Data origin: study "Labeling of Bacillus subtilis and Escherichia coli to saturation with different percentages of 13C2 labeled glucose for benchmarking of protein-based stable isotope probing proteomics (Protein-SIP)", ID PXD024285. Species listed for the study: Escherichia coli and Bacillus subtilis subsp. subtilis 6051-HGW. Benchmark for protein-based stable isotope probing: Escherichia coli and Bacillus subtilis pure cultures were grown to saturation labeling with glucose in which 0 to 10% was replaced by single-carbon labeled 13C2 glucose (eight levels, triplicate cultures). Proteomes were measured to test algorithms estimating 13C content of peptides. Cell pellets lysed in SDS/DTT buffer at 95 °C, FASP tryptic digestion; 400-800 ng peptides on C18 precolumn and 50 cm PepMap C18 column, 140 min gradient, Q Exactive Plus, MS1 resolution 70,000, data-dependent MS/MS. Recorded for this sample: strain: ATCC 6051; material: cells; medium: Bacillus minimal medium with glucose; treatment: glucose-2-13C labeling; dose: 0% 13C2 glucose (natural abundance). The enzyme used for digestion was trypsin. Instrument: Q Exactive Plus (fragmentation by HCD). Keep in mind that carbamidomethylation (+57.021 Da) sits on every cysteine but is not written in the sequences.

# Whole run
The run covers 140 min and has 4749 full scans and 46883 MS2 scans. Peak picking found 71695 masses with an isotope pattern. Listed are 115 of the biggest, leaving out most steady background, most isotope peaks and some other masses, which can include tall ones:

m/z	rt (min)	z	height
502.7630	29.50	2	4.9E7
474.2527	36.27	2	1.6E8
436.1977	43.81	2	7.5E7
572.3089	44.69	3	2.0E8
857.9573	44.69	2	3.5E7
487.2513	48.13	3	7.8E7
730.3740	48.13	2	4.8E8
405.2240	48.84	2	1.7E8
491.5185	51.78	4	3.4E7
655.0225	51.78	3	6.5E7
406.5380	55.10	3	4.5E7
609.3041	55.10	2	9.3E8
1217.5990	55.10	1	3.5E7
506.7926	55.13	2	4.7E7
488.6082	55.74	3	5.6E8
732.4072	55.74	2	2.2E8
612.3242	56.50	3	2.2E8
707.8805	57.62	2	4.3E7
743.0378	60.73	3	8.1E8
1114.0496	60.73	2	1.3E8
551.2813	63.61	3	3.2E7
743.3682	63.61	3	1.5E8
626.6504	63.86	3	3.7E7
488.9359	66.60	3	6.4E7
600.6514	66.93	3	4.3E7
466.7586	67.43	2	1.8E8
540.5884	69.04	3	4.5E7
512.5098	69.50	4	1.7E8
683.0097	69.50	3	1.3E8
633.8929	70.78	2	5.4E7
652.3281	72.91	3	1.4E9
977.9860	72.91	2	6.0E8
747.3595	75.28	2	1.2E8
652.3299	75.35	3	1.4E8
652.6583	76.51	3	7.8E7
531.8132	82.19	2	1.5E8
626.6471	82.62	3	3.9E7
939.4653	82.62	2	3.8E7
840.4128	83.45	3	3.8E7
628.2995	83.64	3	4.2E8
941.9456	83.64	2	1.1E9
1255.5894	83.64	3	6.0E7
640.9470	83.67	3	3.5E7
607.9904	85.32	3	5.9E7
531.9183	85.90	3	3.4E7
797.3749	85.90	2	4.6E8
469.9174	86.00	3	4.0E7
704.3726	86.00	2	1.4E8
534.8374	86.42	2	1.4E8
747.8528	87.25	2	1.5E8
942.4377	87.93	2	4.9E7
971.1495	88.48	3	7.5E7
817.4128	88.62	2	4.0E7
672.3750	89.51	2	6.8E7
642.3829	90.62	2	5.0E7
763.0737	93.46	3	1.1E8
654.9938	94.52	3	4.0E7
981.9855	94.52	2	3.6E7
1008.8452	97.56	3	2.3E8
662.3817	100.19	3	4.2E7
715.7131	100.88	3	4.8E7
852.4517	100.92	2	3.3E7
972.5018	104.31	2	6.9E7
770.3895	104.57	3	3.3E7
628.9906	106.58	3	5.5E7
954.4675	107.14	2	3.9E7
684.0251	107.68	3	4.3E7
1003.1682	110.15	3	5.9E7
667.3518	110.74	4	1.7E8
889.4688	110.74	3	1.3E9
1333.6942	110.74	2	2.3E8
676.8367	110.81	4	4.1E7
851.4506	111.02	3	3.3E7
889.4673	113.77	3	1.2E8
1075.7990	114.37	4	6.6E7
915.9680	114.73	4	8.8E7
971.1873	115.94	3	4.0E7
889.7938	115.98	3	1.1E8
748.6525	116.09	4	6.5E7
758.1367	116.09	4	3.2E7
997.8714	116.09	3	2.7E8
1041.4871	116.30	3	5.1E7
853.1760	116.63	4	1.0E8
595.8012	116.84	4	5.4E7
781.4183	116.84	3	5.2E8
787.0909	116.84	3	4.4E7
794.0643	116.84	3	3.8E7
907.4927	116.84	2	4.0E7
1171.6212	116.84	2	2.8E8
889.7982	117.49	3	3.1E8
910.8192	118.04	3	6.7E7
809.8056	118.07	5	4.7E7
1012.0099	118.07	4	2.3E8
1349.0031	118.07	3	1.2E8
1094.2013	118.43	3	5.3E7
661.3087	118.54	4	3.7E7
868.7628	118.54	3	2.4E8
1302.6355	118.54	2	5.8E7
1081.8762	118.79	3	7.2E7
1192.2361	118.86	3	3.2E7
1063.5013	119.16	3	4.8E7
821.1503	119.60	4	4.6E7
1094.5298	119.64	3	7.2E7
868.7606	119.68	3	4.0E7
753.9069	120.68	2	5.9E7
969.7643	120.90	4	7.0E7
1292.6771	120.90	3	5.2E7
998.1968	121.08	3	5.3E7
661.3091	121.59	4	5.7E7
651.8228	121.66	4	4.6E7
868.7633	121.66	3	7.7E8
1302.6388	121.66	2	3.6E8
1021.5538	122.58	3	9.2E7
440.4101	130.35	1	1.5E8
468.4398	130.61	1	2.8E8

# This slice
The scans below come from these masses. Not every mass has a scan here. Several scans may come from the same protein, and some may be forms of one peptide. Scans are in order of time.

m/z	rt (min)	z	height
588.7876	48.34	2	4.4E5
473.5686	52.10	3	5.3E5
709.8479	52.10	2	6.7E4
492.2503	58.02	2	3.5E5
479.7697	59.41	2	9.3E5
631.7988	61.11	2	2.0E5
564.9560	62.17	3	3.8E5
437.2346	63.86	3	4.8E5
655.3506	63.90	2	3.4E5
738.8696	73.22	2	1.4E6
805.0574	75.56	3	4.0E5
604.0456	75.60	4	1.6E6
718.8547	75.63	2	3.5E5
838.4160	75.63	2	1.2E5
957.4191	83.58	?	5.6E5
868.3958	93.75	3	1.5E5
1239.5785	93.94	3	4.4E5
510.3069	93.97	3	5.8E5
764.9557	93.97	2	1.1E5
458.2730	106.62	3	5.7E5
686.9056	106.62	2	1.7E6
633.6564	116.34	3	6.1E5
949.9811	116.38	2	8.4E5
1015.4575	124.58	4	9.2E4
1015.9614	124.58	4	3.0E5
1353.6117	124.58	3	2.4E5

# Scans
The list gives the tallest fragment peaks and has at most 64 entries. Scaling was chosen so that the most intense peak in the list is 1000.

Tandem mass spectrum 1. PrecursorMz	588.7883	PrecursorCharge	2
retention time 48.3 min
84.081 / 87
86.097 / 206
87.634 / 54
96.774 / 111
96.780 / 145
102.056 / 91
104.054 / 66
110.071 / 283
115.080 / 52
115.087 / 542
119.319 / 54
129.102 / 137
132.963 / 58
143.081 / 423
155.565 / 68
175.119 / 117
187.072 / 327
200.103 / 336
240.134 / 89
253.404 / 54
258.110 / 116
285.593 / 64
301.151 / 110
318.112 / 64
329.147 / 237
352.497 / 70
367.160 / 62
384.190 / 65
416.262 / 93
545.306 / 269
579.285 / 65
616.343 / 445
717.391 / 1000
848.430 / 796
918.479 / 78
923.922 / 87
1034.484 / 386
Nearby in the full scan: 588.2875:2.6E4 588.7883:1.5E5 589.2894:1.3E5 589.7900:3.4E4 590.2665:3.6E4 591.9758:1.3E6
Hits:
1. AAGEMTAEQLR (99%)
Fragment assignments:
imm(L/I): 86.097
imm(E): 102.056
imm(M): 104.054
a2+: 115.087
b2+: 143.081
y1+: 175.119
internal-GE: 187.072
b3+: 200.103
internal-EQ: 258.110
a4+: 301.151
internal-GEM: 318.112
b4+: 329.147
y3+: 416.262
y4+: 545.306
y5+: 616.343
y6+: 717.391
y7+: 848.430

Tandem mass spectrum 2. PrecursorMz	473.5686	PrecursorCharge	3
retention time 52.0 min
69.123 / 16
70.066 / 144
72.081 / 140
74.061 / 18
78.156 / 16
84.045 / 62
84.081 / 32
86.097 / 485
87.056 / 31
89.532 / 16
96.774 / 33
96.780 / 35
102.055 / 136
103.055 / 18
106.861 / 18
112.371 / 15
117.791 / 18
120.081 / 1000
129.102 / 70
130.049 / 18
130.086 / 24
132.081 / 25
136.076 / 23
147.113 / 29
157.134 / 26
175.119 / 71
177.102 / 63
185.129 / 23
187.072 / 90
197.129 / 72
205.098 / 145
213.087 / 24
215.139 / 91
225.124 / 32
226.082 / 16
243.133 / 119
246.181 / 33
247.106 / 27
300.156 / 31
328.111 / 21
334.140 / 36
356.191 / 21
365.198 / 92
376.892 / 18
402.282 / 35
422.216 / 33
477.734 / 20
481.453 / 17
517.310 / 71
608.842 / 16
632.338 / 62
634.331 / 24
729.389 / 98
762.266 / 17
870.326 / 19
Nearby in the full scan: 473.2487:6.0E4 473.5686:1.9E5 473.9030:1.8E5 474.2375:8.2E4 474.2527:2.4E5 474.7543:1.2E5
Hits:
1. FGELENPDDVKR (99%)
Fragment assignments:
imm(P): 70.066
imm(V): 72.081
imm(E-H2O): 84.045
imm(K-NH3): 84.081
imm(L/I): 86.097
imm(N): 87.056
imm(E): 102.055
imm(F): 120.081
y1+: 175.119
a2+: 177.102
internal-GE: 187.072
b2+: 205.098
internal-PD: 213.087
internal-EL-CO: 215.139
internal-EL-H2O: 225.124
internal-EL: 243.133
internal-GEL: 300.156
b3+: 334.140
y6-H2O++: 356.191
y6++: 365.198
y3+: 402.282
y7++: 422.216
y8-H2O++: 477.734
y4+: 517.310
y5+: 632.338
y6+: 729.389

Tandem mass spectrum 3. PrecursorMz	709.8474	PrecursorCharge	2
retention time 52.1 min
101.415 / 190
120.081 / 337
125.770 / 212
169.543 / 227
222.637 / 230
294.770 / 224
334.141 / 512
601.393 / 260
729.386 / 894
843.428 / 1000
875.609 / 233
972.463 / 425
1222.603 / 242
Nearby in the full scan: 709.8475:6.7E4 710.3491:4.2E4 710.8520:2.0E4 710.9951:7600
Hits:
1. FGELENPDDVKR (90%)
Fragment assignments:
imm(F): 120.081
b3+: 334.141
y6+: 729.386
y7+: 843.428
y8+: 972.463

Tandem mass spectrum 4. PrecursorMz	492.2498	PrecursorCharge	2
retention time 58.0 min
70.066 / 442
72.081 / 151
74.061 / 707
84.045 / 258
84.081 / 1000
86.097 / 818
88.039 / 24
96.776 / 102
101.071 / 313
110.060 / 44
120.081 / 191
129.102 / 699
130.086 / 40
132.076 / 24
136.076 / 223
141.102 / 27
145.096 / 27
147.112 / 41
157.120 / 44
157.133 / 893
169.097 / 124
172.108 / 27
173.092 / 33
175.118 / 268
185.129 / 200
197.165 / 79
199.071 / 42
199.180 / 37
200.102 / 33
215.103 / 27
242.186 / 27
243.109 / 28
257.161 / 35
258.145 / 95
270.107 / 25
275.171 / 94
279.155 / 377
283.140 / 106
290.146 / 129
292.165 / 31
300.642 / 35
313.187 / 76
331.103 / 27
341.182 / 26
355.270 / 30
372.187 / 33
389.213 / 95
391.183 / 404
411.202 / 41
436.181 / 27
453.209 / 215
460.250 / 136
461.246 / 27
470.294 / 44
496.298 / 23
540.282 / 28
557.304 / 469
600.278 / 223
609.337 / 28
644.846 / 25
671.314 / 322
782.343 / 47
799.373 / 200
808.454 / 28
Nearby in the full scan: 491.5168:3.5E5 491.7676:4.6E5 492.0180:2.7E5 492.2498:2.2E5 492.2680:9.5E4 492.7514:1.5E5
Hits:
1. AIQAFYDR (99%)
Fragment assignments:
imm(Q-NH3): 84.045
imm(L/I): 86.097
imm(D): 88.039
imm(Q): 101.071
imm(F): 120.081
imm(Y): 136.076
a2+: 157.133
internal-QA-CO: 172.108
y1+: 175.118
b2+: 185.129
internal-QA: 200.102
y2+: 290.146
y4++: 300.642
b3+: 313.187
y6-H2O++: 391.183
y3-NH3+: 436.181
y3+: 453.209
y4+: 600.278
y5+: 671.314
y6-NH3+: 782.343
y6+: 799.373
Probably mixed in: KLLDGTYKVDTATPANQK (4+), giving y1+ 147.112, b2+ 242.186, y2+ 275.171, b3+ 355.270, y3+ 389.213, y4+ 460.250, b4+ 470.294, y5+ 557.304

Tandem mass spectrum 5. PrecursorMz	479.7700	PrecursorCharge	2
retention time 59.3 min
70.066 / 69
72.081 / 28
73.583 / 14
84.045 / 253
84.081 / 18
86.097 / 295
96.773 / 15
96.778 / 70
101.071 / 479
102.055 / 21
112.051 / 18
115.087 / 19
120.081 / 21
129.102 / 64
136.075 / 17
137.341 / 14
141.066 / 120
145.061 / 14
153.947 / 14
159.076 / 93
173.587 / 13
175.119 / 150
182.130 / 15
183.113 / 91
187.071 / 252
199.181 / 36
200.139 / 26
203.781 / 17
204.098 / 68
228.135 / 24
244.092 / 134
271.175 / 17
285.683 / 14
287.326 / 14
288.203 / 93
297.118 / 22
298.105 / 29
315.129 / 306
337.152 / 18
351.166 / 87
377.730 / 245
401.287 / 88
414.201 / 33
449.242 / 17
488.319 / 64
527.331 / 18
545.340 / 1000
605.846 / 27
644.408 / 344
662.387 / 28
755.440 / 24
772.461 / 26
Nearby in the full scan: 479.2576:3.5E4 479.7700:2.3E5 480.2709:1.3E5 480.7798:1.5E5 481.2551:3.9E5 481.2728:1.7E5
Hits:
1. ADQVGSLLR (99%)
Fragment assignments:
imm(V): 72.081
imm(Q-NH3): 84.045
imm(L/I): 86.097
imm(Q): 101.071
internal-GS: 145.061
a2+: 159.076
y1+: 175.119
b2+: 187.071
internal-QV-CO: 200.139
internal-QV: 228.135
internal-DQ: 244.092
y2-NH3+: 271.175
y2+: 288.203
b3-H2O+: 297.118
b3-NH3+: 298.105
b3+: 315.129
y7-H2O++: 377.730
y3+: 401.287
b4+: 414.201
y4+: 488.319
y5-H2O+: 527.331
y5+: 545.340
y6+: 644.408
y7-NH3+: 755.440
y7+: 772.461

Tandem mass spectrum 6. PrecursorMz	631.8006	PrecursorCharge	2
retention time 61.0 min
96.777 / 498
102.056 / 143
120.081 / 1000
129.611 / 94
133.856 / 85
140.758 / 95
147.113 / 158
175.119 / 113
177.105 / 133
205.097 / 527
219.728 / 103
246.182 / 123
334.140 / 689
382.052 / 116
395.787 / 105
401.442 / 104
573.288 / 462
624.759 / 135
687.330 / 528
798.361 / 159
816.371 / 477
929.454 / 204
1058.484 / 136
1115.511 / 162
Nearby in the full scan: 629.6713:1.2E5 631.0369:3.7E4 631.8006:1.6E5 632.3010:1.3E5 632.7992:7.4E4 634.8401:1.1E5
Relative to scan 3, the neutral mass is about 156.09 Da lighter. Shared peaks include scan 3's b3+. Shifted by that mass: scan 3's y6+ to 573.288 (y5+ here), y7+ to 687.330 (y6+ here), y8+ to 816.371 (y7+ here).
Hits:
1. FGELENPDDVK (99%)
Fragment assignments:
imm(E): 102.056
imm(F): 120.081
y1+: 147.113
a2+: 177.105
b2+: 205.097
y2+: 246.182
b3+: 334.140
y5+: 573.288
y6+: 687.330
y7-H2O+: 798.361
y7+: 816.371
y8+: 929.454
y9+: 1058.484
y10+: 1115.511

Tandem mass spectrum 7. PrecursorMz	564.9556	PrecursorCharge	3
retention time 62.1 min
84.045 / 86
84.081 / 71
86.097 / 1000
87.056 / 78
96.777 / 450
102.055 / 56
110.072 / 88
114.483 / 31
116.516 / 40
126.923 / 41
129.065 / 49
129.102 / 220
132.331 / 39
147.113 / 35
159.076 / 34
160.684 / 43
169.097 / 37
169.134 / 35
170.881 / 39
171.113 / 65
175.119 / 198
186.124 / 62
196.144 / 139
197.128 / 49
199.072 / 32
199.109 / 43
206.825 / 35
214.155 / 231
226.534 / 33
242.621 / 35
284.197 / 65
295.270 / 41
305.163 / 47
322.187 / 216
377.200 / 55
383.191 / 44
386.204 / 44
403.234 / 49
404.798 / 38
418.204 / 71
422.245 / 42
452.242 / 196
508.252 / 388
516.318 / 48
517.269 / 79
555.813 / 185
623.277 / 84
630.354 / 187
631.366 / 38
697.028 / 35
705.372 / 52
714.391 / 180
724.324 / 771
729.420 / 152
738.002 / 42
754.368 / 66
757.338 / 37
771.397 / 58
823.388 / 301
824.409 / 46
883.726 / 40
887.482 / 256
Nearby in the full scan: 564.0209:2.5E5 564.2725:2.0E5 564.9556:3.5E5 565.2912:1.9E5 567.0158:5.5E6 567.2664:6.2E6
Hits:
1. QKETGLNVVTDGEFR (99%)
Fragment assignments:
imm(E-H2O): 84.045
imm(K-NH3): 84.081
imm(L/I): 86.097
imm(N): 87.056
imm(E): 102.055
internal-TG: 159.076
internal-GL: 171.113
y1+: 175.119
y2-NH3+: 305.163
y2+: 322.187
b7-H2O++: 377.200
b3+: 386.204
y4+: 508.252
y5+: 623.277
y6+: 724.324
b7-NH3+: 754.368
b7+: 771.397
y7+: 823.388

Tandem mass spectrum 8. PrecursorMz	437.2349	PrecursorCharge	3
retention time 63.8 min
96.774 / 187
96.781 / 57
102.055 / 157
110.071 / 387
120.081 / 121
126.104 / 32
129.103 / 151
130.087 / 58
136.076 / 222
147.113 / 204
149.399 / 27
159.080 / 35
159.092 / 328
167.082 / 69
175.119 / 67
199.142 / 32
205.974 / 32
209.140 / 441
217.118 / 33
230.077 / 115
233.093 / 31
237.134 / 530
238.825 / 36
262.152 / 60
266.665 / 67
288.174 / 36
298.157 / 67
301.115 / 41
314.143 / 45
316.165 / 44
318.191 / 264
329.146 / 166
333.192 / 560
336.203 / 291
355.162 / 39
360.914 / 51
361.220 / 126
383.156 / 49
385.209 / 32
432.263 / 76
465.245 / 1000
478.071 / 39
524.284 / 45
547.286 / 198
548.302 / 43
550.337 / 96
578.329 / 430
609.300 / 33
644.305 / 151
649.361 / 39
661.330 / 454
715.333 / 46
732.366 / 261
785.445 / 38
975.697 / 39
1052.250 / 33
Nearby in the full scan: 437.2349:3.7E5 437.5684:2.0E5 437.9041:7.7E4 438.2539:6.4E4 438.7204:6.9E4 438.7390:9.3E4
Hits:
1. HVVEIANDVWK (99%)
Fragment assignments:
imm(E): 102.055
imm(H): 110.071
y1-H2O+: 129.103
y1-NH3+: 130.087
y1+: 147.113
imm(W): 159.092
internal-VV: 199.142
a2+: 209.140
internal-ND: 230.077
b2+: 237.134
internal-AND: 301.115
y2-NH3+: 316.165
b3-H2O+: 318.191
internal-NDV: 329.146
y2+: 333.192
b3+: 336.203
y3+: 432.263
b4+: 465.245
y4+: 547.286
a5+: 550.337
b5+: 578.329
y5-NH3+: 644.305
b6+: 649.361
y5+: 661.330
y6+: 732.366

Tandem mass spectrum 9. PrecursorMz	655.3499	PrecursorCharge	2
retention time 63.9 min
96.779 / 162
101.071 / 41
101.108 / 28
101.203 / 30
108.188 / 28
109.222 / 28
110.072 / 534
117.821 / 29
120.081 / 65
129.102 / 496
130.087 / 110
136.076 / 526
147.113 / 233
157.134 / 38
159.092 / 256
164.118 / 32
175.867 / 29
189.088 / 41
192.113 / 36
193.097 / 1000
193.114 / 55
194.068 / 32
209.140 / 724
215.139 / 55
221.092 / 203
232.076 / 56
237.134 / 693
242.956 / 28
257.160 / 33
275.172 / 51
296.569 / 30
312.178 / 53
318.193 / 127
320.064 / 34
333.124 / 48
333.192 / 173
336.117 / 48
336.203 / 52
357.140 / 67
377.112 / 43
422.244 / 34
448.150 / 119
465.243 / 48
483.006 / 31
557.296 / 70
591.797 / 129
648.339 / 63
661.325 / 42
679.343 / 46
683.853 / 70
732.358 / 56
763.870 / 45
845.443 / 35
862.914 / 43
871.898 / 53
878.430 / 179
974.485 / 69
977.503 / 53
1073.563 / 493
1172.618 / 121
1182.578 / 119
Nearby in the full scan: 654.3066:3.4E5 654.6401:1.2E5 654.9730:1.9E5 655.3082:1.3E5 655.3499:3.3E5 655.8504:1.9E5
The same neutral mass as scan 8, in a different charge state and at about the same time. Shared peaks include that scan's b2+, b3+, b4+, y1+, y2+, y5+ and y6+.
Hits:
1. HVVEIANDVWK (99%)
Fragment assignments:
imm(K): 101.108
imm(H): 110.072
y1-H2O+: 129.102
y1-NH3+: 130.087
y1+: 147.113
imm(W): 159.092
a2+: 209.140
b2+: 237.134
b3-H2O+: 318.193
y2+: 333.192
b3+: 336.203
b4+: 465.243
y5+: 661.325
y6+: 732.358
y7+: 845.443
b8+: 878.430
y8+: 974.485
b9+: 977.503
y9+: 1073.563
y10+: 1172.618

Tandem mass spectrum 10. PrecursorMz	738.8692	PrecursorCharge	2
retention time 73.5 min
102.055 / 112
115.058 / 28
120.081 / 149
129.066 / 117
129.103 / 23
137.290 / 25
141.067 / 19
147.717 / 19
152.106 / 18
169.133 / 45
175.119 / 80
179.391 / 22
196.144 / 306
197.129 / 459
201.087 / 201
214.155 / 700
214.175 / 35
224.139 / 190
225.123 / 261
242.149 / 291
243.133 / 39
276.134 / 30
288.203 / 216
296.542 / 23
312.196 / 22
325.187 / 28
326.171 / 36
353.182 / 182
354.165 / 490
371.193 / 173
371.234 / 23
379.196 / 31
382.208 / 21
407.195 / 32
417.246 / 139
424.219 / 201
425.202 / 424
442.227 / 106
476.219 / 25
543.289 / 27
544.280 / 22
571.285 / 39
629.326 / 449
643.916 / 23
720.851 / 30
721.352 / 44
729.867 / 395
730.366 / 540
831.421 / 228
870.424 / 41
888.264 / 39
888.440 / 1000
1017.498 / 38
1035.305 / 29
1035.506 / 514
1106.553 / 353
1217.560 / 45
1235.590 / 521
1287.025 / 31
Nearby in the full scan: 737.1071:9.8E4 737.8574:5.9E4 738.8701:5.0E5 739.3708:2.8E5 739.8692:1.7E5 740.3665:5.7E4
Hits:
1. QIEAFGTTPDELR (99%)
Fragment assignments:
imm(E): 102.055
imm(F): 120.081
y1+: 175.119
internal-EA: 201.087
a2+: 214.155
b2-H2O+: 224.139
b2-NH3+: 225.123
b2+: 242.149
internal-IE: 243.133
internal-AFG: 276.134
y2+: 288.203
b3-H2O+: 353.182
b3-NH3+: 354.165
b3+: 371.193
internal-FGTT: 407.195
y3+: 417.246
b4-H2O+: 424.219
b4-NH3+: 425.202
b4+: 442.227
b5-H2O+: 571.285
y5+: 629.326
prec-H2O++: 729.867
y6+: 730.366
y7+: 831.421
y8-H2O+: 870.424
y8+: 888.440
y9-H2O+: 1017.498
y9+: 1035.506
y10+: 1106.553
y11+: 1235.590

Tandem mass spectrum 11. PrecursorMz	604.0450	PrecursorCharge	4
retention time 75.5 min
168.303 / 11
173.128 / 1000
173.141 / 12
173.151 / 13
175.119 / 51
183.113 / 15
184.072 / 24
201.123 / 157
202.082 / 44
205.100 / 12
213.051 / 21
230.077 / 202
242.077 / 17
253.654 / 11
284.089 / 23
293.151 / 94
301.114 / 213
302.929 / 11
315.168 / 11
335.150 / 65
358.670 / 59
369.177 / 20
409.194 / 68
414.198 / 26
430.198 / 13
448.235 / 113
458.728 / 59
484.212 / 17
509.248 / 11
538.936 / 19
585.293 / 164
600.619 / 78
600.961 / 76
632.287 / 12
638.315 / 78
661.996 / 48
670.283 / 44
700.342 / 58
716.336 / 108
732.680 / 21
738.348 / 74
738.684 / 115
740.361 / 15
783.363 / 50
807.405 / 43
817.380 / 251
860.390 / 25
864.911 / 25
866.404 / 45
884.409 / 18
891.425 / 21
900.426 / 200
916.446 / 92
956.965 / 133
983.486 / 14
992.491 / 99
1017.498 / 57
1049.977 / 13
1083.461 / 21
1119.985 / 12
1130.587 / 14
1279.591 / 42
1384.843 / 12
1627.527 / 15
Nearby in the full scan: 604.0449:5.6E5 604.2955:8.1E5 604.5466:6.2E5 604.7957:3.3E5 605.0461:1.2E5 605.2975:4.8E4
Hits:
1. SINDAIADRPDDLTVTMHICR (99%)
Fragment assignments:
a2+: 173.128
y1+: 175.119
b2-H2O+: 183.113
b2+: 201.123
internal-ND-CO: 202.082
internal-ND: 230.077
y4++: 293.151
internal-NDA: 301.114
b3+: 315.168
y2+: 335.150
y5++: 358.670
y6++: 409.194
internal-INDA: 414.198
b4+: 430.198
y3+: 448.235
y7++: 458.728
b5-NH3+: 484.212
y8++: 509.248
y4+: 585.293
y15+++: 600.619
y16+++: 638.315
y17+++: 661.996
y18+++: 700.342
y5+: 716.336
y19+++: 738.348
y19+++ 13C: 738.684
b14-H2O++: 740.361
b8-NH3+: 783.363
y13++: 807.405
y6+: 817.380
y14++: 864.911
y15-H2O++: 891.425
y15++: 900.426
y7+: 916.446
y16++: 956.965
b18++: 983.486
y17++: 992.491
y8+: 1017.498
y9+: 1130.587

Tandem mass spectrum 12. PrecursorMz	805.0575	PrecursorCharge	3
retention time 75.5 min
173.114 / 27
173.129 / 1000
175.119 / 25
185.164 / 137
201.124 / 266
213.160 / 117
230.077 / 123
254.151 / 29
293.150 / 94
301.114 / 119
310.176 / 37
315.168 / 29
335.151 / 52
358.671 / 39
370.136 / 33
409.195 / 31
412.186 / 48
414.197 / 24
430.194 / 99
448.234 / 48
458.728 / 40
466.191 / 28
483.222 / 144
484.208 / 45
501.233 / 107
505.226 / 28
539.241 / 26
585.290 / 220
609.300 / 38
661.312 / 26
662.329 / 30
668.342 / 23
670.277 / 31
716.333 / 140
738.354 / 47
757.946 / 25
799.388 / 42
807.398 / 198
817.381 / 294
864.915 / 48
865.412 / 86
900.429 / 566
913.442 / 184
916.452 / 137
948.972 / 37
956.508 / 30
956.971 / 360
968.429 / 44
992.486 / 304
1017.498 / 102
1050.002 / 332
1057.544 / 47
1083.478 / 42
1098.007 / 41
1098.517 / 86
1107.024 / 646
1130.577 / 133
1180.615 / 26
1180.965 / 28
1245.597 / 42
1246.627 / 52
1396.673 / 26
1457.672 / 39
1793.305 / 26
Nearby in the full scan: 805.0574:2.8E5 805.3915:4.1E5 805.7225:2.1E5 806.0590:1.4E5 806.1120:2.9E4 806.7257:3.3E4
The same neutral mass as scan 11, at another charge and at about the same time. Recurring here: scan 11's y8+, y9+, y13++, y14++, y15++, y16++, y17++ and y19+++.
Hits:
1. SINDAIADRPDDLTVTMHICR (99%)
Fragment assignments:
a2+: 173.129
y1+: 175.119
b2+: 201.124
internal-ND: 230.077
y4++: 293.150
internal-NDA: 301.114
b3+: 315.168
y2+: 335.151
y5++: 358.671
y6++: 409.195
b4-H2O+: 412.186
internal-INDA: 414.197
b4+: 430.194
y3+: 448.234
y7++: 458.728
b5-H2O+: 483.222
b5-NH3+: 484.208
b5+: 501.233
y4+: 585.290
y5+: 716.333
y19+++: 738.354
prec-NH3+++: 799.388
y13++: 807.398
y6+: 817.381
y14++: 864.915
y14++ 13C: 865.412
y15++: 900.429
y7+: 916.452
y16++: 956.971
y17++: 992.486
y8+: 1017.498
y18++: 1050.002
y19-H2O++: 1098.007
y19-NH3++: 1098.517
y19++: 1107.024
y9+: 1130.577
y10+: 1245.597
b13+: 1396.673
y12+: 1457.672

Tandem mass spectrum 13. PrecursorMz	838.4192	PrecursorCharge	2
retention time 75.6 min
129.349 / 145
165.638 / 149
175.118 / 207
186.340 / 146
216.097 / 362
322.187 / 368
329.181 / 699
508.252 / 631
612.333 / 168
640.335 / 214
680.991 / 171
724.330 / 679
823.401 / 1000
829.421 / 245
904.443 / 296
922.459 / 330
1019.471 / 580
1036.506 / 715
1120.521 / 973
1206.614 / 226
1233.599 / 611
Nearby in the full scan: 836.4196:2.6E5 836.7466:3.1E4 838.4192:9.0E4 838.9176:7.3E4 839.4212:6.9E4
Compared with scan 7, this peptide measures about 17.02 Da lighter. Shared peaks include scan 7's y1+, y2+, y4+, y6+ and y7+.
Hits:
1. (pyro)-QKETGLNVVTDGEFR (99%)
Fragment assignments:
y1+: 175.118
y2+: 322.187
y4+: 508.252
a6+: 612.333
b6+: 640.335
y6+: 724.330
y7+: 823.401
prec-H2O++: 829.421
y8-H2O+: 904.443
y8+: 922.459
y9-NH3+: 1019.471
y9+: 1036.506
y11+: 1206.614

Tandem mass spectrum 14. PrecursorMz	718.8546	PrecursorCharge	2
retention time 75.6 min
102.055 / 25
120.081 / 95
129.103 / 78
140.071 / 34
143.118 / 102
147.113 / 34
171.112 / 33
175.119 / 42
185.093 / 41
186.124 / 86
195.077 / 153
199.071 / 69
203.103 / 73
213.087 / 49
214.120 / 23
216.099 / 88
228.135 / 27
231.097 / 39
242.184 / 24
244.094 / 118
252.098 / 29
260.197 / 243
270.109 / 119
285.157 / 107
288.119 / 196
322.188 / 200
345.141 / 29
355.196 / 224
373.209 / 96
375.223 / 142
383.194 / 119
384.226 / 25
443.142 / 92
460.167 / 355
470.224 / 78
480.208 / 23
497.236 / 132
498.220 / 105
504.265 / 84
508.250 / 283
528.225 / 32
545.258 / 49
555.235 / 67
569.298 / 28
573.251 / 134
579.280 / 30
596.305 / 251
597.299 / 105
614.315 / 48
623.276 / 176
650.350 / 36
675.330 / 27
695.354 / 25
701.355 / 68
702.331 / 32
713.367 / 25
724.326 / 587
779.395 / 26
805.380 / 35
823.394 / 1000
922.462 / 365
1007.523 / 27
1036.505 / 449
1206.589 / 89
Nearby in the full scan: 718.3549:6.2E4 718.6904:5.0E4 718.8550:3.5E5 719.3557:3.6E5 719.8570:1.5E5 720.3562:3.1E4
Relative to scan 7, this peptide measures about 256.15 Da lighter. The peaks in common include scan 7's y1+, y2+, y4+, y5+, y6+ and y7+.
Hits:
1. ETGLNVVTDGEFR (99%)
Fragment assignments:
a1+: 102.055
imm(F): 120.081
internal-GL-CO: 143.118
internal-GL: 171.112
y1+: 175.119
internal-NV-CO: 186.124
a2+: 203.103
b2-H2O+: 213.087
internal-NV: 214.120
internal-LN: 228.135
b2+: 231.097
b3-H2O+: 270.109
internal-GLN: 285.157
b3+: 288.119
y2+: 322.188
b4-H2O+: 383.194
internal-GLNV: 384.226
b5-H2O+: 497.236
b5-NH3+: 498.220
y4+: 508.250
b6-H2O+: 596.305
b6+: 614.315
y5+: 623.276
y6+: 724.326
y7-H2O+: 805.380
y7+: 823.394
y8+: 922.462
y9+: 1036.505

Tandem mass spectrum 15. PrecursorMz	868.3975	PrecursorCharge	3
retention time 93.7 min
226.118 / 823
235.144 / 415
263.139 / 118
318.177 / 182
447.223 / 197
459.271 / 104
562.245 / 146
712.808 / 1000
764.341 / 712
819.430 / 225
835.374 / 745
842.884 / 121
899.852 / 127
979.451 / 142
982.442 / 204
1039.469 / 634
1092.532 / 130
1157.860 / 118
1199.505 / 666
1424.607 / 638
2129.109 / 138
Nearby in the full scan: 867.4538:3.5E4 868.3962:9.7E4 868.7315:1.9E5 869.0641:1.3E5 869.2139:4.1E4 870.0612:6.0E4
Hits:
1. YVSLDQLCLSPQCGFASTEEGNK (99%)
Fragment assignments:
internal-PQ: 226.118
a2+: 235.144
b2+: 263.139
y3+: 318.177
y4+: 447.223
y13++: 712.808
y7+: 764.341
b7+: 819.430
y8+: 835.374
b8+: 979.451
y9+: 982.442
y10+: 1039.469
b9+: 1092.532
y11+: 1199.505
y13+: 1424.607

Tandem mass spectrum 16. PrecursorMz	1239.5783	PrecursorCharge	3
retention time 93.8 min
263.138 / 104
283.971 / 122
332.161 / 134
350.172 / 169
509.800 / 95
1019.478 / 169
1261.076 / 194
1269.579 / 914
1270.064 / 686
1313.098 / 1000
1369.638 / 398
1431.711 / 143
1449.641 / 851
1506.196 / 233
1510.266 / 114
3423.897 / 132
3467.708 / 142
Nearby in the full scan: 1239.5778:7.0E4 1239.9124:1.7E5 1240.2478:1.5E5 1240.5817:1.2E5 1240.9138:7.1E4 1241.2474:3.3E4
Relative to scan 15, the neutral mass is about 1113.54 Da heavier. Shared peaks include scan 15's b2+. Moved by the same mass, divided by the ion's charge: that scan's y3+ to 1431.711 (y12+ here), y13++ to 1269.579 (y22++ here).
Hits:
1. YVSLDQLCLSPQCGFASTEEGNKLTEEQQWAK (90%)
Fragment assignments:
b2+: 263.138
b3-H2O+: 332.161
b3+: 350.172
y8+: 1019.478
y22-NH3++: 1261.076
y22++: 1269.579
y23++: 1313.098
y24++: 1369.638
y12+: 1431.711
y25++: 1449.641
y26++: 1506.196

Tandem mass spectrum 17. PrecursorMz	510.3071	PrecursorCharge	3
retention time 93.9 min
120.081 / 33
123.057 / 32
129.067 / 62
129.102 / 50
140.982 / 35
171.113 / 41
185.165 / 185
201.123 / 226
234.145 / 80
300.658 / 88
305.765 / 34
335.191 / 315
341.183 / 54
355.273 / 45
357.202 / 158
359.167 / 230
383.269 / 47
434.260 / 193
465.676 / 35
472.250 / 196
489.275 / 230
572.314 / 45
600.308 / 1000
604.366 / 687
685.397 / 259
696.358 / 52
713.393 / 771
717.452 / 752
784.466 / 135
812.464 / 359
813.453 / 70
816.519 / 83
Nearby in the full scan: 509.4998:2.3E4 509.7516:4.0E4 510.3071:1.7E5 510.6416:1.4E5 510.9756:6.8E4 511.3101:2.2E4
Hits:
1. RSDLQLVLGLVTSK (99%)
Fragment assignments:
y1-H2O+: 129.102
internal-LG: 171.113
internal-VT: 201.123
y2+: 234.145
b5++: 300.658
y3+: 335.191
b6++: 357.202
b3+: 359.167
y4+: 434.260
b4+: 472.250
a5+: 572.314
b5+: 600.308
y6+: 604.366
a6+: 685.397
b6+: 713.393
y7+: 717.452
a7+: 784.466
b7+: 812.464
y8+: 816.519

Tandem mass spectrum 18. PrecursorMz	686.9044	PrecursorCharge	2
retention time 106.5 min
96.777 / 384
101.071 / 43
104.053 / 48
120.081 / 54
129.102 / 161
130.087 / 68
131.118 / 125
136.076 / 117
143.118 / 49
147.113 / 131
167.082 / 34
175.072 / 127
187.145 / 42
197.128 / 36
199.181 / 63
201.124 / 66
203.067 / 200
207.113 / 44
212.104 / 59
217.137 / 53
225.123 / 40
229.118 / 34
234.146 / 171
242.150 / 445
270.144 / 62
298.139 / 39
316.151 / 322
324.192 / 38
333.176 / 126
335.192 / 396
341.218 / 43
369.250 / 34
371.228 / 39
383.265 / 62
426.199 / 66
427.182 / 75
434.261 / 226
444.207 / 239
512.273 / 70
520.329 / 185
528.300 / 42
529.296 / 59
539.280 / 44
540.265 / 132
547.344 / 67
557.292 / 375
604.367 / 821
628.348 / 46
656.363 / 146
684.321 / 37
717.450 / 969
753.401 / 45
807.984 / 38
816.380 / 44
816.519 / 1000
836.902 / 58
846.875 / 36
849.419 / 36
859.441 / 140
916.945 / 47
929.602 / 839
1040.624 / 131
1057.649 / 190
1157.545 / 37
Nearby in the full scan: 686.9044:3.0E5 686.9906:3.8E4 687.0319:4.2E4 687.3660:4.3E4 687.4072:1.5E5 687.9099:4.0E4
Relative to scan 17, this peptide measures about 156.11 Da lighter. Recurring here: scan 17's y2+, y3+, y4+, y6+, y7+ and y8+. Shifted by that mass: scan 17's b3+ to 203.067 (b2+ here), b4+ to 316.151 (b3+ here), b5+ to 444.207 (b4+ here), b6+ to 557.292 (b5+ here), b7+ to 656.363 (b6+ here).
Hits:
1. SDLQLVLGLVTSK (99%)
Fragment assignments:
imm(Q): 101.071
y1-H2O+: 129.102
y1-NH3+: 130.087
y1+: 147.113
a2+: 175.072
internal-VT: 201.124
b2+: 203.067
internal-DL: 229.118
y2+: 234.146
internal-LQ: 242.150
b3-H2O+: 298.139
b3+: 316.151
y3+: 335.192
internal-QLV: 341.218
internal-GLVT: 371.228
internal-LVLG: 383.265
b4-H2O+: 426.199
b4-NH3+: 427.182
y4+: 434.261
b4+: 444.207
y10-H2O++: 520.329
a5+: 529.296
b5-H2O+: 539.280
b5-NH3+: 540.265
y5+: 547.344
b5+: 557.292
y6+: 604.367
b6+: 656.363
y7+: 717.450
y8+: 816.519
y9+: 929.602

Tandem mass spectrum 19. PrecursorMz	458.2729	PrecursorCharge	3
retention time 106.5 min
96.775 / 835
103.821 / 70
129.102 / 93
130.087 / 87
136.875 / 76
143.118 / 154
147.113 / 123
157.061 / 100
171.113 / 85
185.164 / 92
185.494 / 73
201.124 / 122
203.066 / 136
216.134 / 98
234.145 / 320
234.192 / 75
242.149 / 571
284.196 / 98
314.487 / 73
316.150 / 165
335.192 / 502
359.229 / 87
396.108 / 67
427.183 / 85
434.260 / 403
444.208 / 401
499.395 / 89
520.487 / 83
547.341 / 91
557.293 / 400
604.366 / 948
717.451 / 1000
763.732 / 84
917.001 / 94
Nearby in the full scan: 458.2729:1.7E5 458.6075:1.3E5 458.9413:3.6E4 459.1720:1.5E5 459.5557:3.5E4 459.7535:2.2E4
The same neutral mass as scan 18, at another charge and at about the same time. Shared peaks include that scan's b5+, y1+, y2+, y3+, y4+, y5+, y6+ and y7+.
Hits:
1. SDLQLVLGLVTSK (99%)
Fragment assignments:
y1-H2O+: 129.102
y1-NH3+: 130.087
internal-LG-CO: 143.118
y1+: 147.113
internal-LG: 171.113
internal-VT: 201.124
b2+: 203.066
y2-H2O+: 216.134
y2+: 234.145
internal-LQ: 242.149
internal-LGL: 284.196
b3+: 316.150
y3+: 335.192
y7++: 359.229
b4-NH3+: 427.183
y4+: 434.260
b4+: 444.208
y5+: 547.341
b5+: 557.293
y6+: 604.366
y7+: 717.451

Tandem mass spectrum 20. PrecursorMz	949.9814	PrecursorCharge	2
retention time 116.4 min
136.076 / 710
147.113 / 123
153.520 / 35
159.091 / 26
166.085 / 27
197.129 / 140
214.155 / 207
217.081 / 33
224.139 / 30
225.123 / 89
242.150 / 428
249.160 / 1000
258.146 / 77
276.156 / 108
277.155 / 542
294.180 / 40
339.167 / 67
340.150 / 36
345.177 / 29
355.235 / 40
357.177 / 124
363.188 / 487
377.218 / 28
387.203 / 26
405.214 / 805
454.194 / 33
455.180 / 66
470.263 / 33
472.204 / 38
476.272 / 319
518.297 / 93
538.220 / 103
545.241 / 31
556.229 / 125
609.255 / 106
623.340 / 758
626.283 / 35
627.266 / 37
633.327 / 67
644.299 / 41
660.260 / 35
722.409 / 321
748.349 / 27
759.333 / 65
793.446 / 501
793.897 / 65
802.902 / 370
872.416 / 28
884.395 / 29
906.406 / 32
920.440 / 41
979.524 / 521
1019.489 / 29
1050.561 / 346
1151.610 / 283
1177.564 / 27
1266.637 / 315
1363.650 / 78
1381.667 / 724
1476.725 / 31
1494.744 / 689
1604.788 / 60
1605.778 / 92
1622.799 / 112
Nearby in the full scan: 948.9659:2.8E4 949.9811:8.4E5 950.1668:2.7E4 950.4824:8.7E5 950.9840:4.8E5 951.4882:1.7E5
Hits:
1. YLQLDDTAWAVFLSEK (99%)
Fragment assignments:
imm(Y): 136.076
y1+: 147.113
imm(W): 159.091
internal-LQ-CO: 214.155
internal-DT: 217.081
internal-LQ: 242.150
a2+: 249.160
y2-H2O+: 258.146
y2+: 276.156
b2+: 277.155
y3-H2O+: 345.177
internal-LQL: 355.235
internal-QLD: 357.177
y3+: 363.188
a3+: 377.218
b3-H2O+: 387.203
b3+: 405.214
internal-LQLD: 470.263
internal-QLDD: 472.204
y4+: 476.272
b4+: 518.297
y5+: 623.340
b5+: 633.327
y6+: 722.409
b6+: 748.349
y7+: 793.446
y14-H2O++: 802.902
b8+: 920.440
y8+: 979.524
y9+: 1050.561
y10+: 1151.610
b10+: 1177.564
y11+: 1266.637
y12-H2O+: 1363.650
y12+: 1381.667
y13-H2O+: 1476.725
y13+: 1494.744
y14-H2O+: 1604.788
y14-H2O+ 13C: 1605.778
y14+: 1622.799

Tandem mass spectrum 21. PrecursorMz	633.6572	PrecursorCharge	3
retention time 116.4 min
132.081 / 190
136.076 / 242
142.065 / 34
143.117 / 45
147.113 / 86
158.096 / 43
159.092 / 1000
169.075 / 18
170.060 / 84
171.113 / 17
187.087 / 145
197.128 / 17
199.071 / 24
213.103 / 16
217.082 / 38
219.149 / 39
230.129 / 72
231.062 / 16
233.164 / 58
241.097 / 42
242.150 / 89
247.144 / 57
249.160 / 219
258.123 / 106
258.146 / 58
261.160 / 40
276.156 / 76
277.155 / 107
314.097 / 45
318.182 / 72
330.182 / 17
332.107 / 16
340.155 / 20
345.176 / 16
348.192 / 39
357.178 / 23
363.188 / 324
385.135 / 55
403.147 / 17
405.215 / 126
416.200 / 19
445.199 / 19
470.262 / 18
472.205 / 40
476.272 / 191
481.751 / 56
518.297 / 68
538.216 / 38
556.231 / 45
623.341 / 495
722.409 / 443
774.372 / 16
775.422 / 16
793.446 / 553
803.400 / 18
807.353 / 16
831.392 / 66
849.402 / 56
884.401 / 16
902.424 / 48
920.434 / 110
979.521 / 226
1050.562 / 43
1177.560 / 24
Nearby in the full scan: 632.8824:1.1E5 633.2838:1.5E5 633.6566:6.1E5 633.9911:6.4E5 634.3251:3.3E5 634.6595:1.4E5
Same neutral mass as scan 20, at another charge and at about the same time. The peaks in common include that scan's y2+, y3+, y4+, y5+, y6+, y7+, y8+ and y9+.
Hits:
1. YLQLDDTAWAVFLSEK (99%)
Fragment assignments:
imm(Y): 136.076
internal-AV-CO: 143.117
y1+: 147.113
imm(W): 159.092
internal-AV: 171.113
internal-DT-H2O: 199.071
internal-DT: 217.082
internal-VF-CO: 219.149
y4-NH3++: 230.129
internal-DD: 231.062
internal-FL-CO: 233.164
internal-LQ: 242.150
internal-VF: 247.144
a2+: 249.160
internal-AW: 258.123
y2-H2O+: 258.146
internal-FL: 261.160
y2+: 276.156
b2+: 277.155
internal-DDT-H2O: 314.097
internal-AVF: 318.182
internal-FLS-H2O: 330.182
internal-DDT: 332.107
y3-H2O+: 345.176
internal-FLS: 348.192
internal-QLD: 357.178
y3+: 363.188
internal-DDTA: 403.147
b3+: 405.215
internal-LQLD: 470.262
internal-QLDD: 472.205
y4+: 476.272
y8-NH3++: 481.751
b4+: 518.297
y5+: 623.341
y6+: 722.409
y7+: 793.446
y14-NH3++: 803.400
b7-H2O+: 831.392
b7+: 849.402
b8-H2O+: 902.424
b8+: 920.434
y8+: 979.521
y9+: 1050.562
b10+: 1177.560

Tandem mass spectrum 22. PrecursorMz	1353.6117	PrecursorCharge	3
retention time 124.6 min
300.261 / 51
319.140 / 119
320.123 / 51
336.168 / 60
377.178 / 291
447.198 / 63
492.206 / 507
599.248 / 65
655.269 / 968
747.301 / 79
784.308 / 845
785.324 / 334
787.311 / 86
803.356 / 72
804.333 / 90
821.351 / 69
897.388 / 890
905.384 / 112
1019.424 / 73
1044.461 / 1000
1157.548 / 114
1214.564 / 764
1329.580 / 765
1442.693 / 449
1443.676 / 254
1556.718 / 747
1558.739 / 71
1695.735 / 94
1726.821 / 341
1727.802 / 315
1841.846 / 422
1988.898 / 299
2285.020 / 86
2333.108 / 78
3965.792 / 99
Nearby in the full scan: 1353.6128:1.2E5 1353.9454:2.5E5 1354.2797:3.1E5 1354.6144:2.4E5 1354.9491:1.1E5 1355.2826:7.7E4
Hits:
1. GNFQSTWTAEGGYDAAAETIFDGLNLDGLFLEYDDSR (90%)
Fragment assignments:
b3+: 319.140
internal-FDG: 320.123
y3+: 377.178
b4+: 447.198
y4+: 492.206
y5+: 655.269
y6+: 784.308
b7-H2O+: 803.356
b7-NH3+: 804.333
b7+: 821.351
y7+: 897.388
b8-NH3+: 905.384
y8+: 1044.461
y9+: 1157.548
y10+: 1214.564
y11+: 1329.580
y12+: 1442.693
y13+: 1556.718
y15+: 1726.821
y16+: 1841.846
y17+: 1988.898

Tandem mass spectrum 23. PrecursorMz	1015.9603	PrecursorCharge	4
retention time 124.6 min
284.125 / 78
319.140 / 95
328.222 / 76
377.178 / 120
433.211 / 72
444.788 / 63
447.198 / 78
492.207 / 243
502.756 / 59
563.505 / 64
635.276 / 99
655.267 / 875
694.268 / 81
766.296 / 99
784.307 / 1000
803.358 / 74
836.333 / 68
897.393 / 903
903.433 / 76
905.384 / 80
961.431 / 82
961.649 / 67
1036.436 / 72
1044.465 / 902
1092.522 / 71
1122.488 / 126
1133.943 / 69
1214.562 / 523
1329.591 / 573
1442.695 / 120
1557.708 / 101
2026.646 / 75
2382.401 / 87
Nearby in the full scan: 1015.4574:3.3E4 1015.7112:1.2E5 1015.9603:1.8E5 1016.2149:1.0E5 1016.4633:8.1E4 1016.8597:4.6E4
Hits:
1. GNFQSTWTAEGGYDAAAETIFDGLNLDGLFLEYDDSR as its M+2 isotope (65%)
2. GNFQSTWTAEGGYDAAAETIFDGLN(deam)LDGLFLEYDDSR as its M+1 isotope (20%)
Fragment assignments (top candidate):
b3+: 319.140
y3+: 377.178
internal-IFDG: 433.211
b4+: 447.198
y4+: 492.207
b6+: 635.276
y5+: 655.267
y6-H2O+: 766.296
y6+: 784.307
y7+: 897.393
b8-NH3+: 905.384
y8+: 1044.465
b10+: 1122.488
y10+: 1214.562
y11+: 1329.591
y12+: 1442.695

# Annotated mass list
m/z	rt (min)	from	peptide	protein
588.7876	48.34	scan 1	AAGEMTAEQLR	yxjG (or a close relative)
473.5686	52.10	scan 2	FGELENPDDVKR	yxjG
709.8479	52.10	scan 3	FGELENPDDVKR	yxjG
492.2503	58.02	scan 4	AIQAFYDR	yxjG
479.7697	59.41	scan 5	ADQVGSLLR	yxjG
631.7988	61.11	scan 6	FGELENPDDVK	yxjG
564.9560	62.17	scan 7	QKETGLNVVTDGEFR	yxjG
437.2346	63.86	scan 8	HVVEIANDVWK	yxjG
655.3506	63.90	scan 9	HVVEIANDVWK	yxjG
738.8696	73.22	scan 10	QIEAFGTTPDELR	yxjG
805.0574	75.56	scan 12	SINDAIADRPDDLTVTMHICR	yxjG
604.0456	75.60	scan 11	SINDAIADRPDDLTVTMHICR	yxjG
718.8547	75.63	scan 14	ETGLNVVTDGEFR	yxjG
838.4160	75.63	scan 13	(pyro)-QKETGLNVVTDGEFR	yxjG
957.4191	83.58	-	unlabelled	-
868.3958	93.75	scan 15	YVSLDQLCLSPQCGFASTEEGNK	yxjG
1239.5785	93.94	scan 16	YVSLDQLCLSPQCGFASTEEGNKLTEEQQWAK	yxjG
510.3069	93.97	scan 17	RSDLQLVLGLVTSK	yxjG
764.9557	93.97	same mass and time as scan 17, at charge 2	RSDLQLVLGLVTSK	yxjG
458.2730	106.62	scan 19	SDLQLVLGLVTSK	yxjG
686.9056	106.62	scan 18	SDLQLVLGLVTSK	yxjG
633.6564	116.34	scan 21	YLQLDDTAWAVFLSEK	yxjG
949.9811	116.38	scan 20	YLQLDDTAWAVFLSEK	yxjG
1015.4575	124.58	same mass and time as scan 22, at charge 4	GNFQSTWTAEGGYDAAAETIFDGLNLDGLFLEYDDSR	yxjG
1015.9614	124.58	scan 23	GNFQSTWTAEGGYDAAAETIFDGLNLDGLFLEYDDSR as its M+2 isotope (uncertain)	yxjG
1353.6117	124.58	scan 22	GNFQSTWTAEGGYDAAAETIFDGLNLDGLFLEYDDSR	yxjG

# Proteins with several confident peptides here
- Scans 1, 2, 3, 4, 5, 6, 7, 8, 9, 10, 11, 12, 13, 14, 15, 16, 17, 18, 19, 20, 21, 22 and 23: 16 peptides of Uncharacterized protein YxjG (yxjG, P42318). These scans cover residues 22-30, 42-52, 66-80, 184-191, 195-210, 214-226, 232-289, 301-326, 334-365 and 368-378 of its 378 residues. 1 of the peptides could also come from a close relative.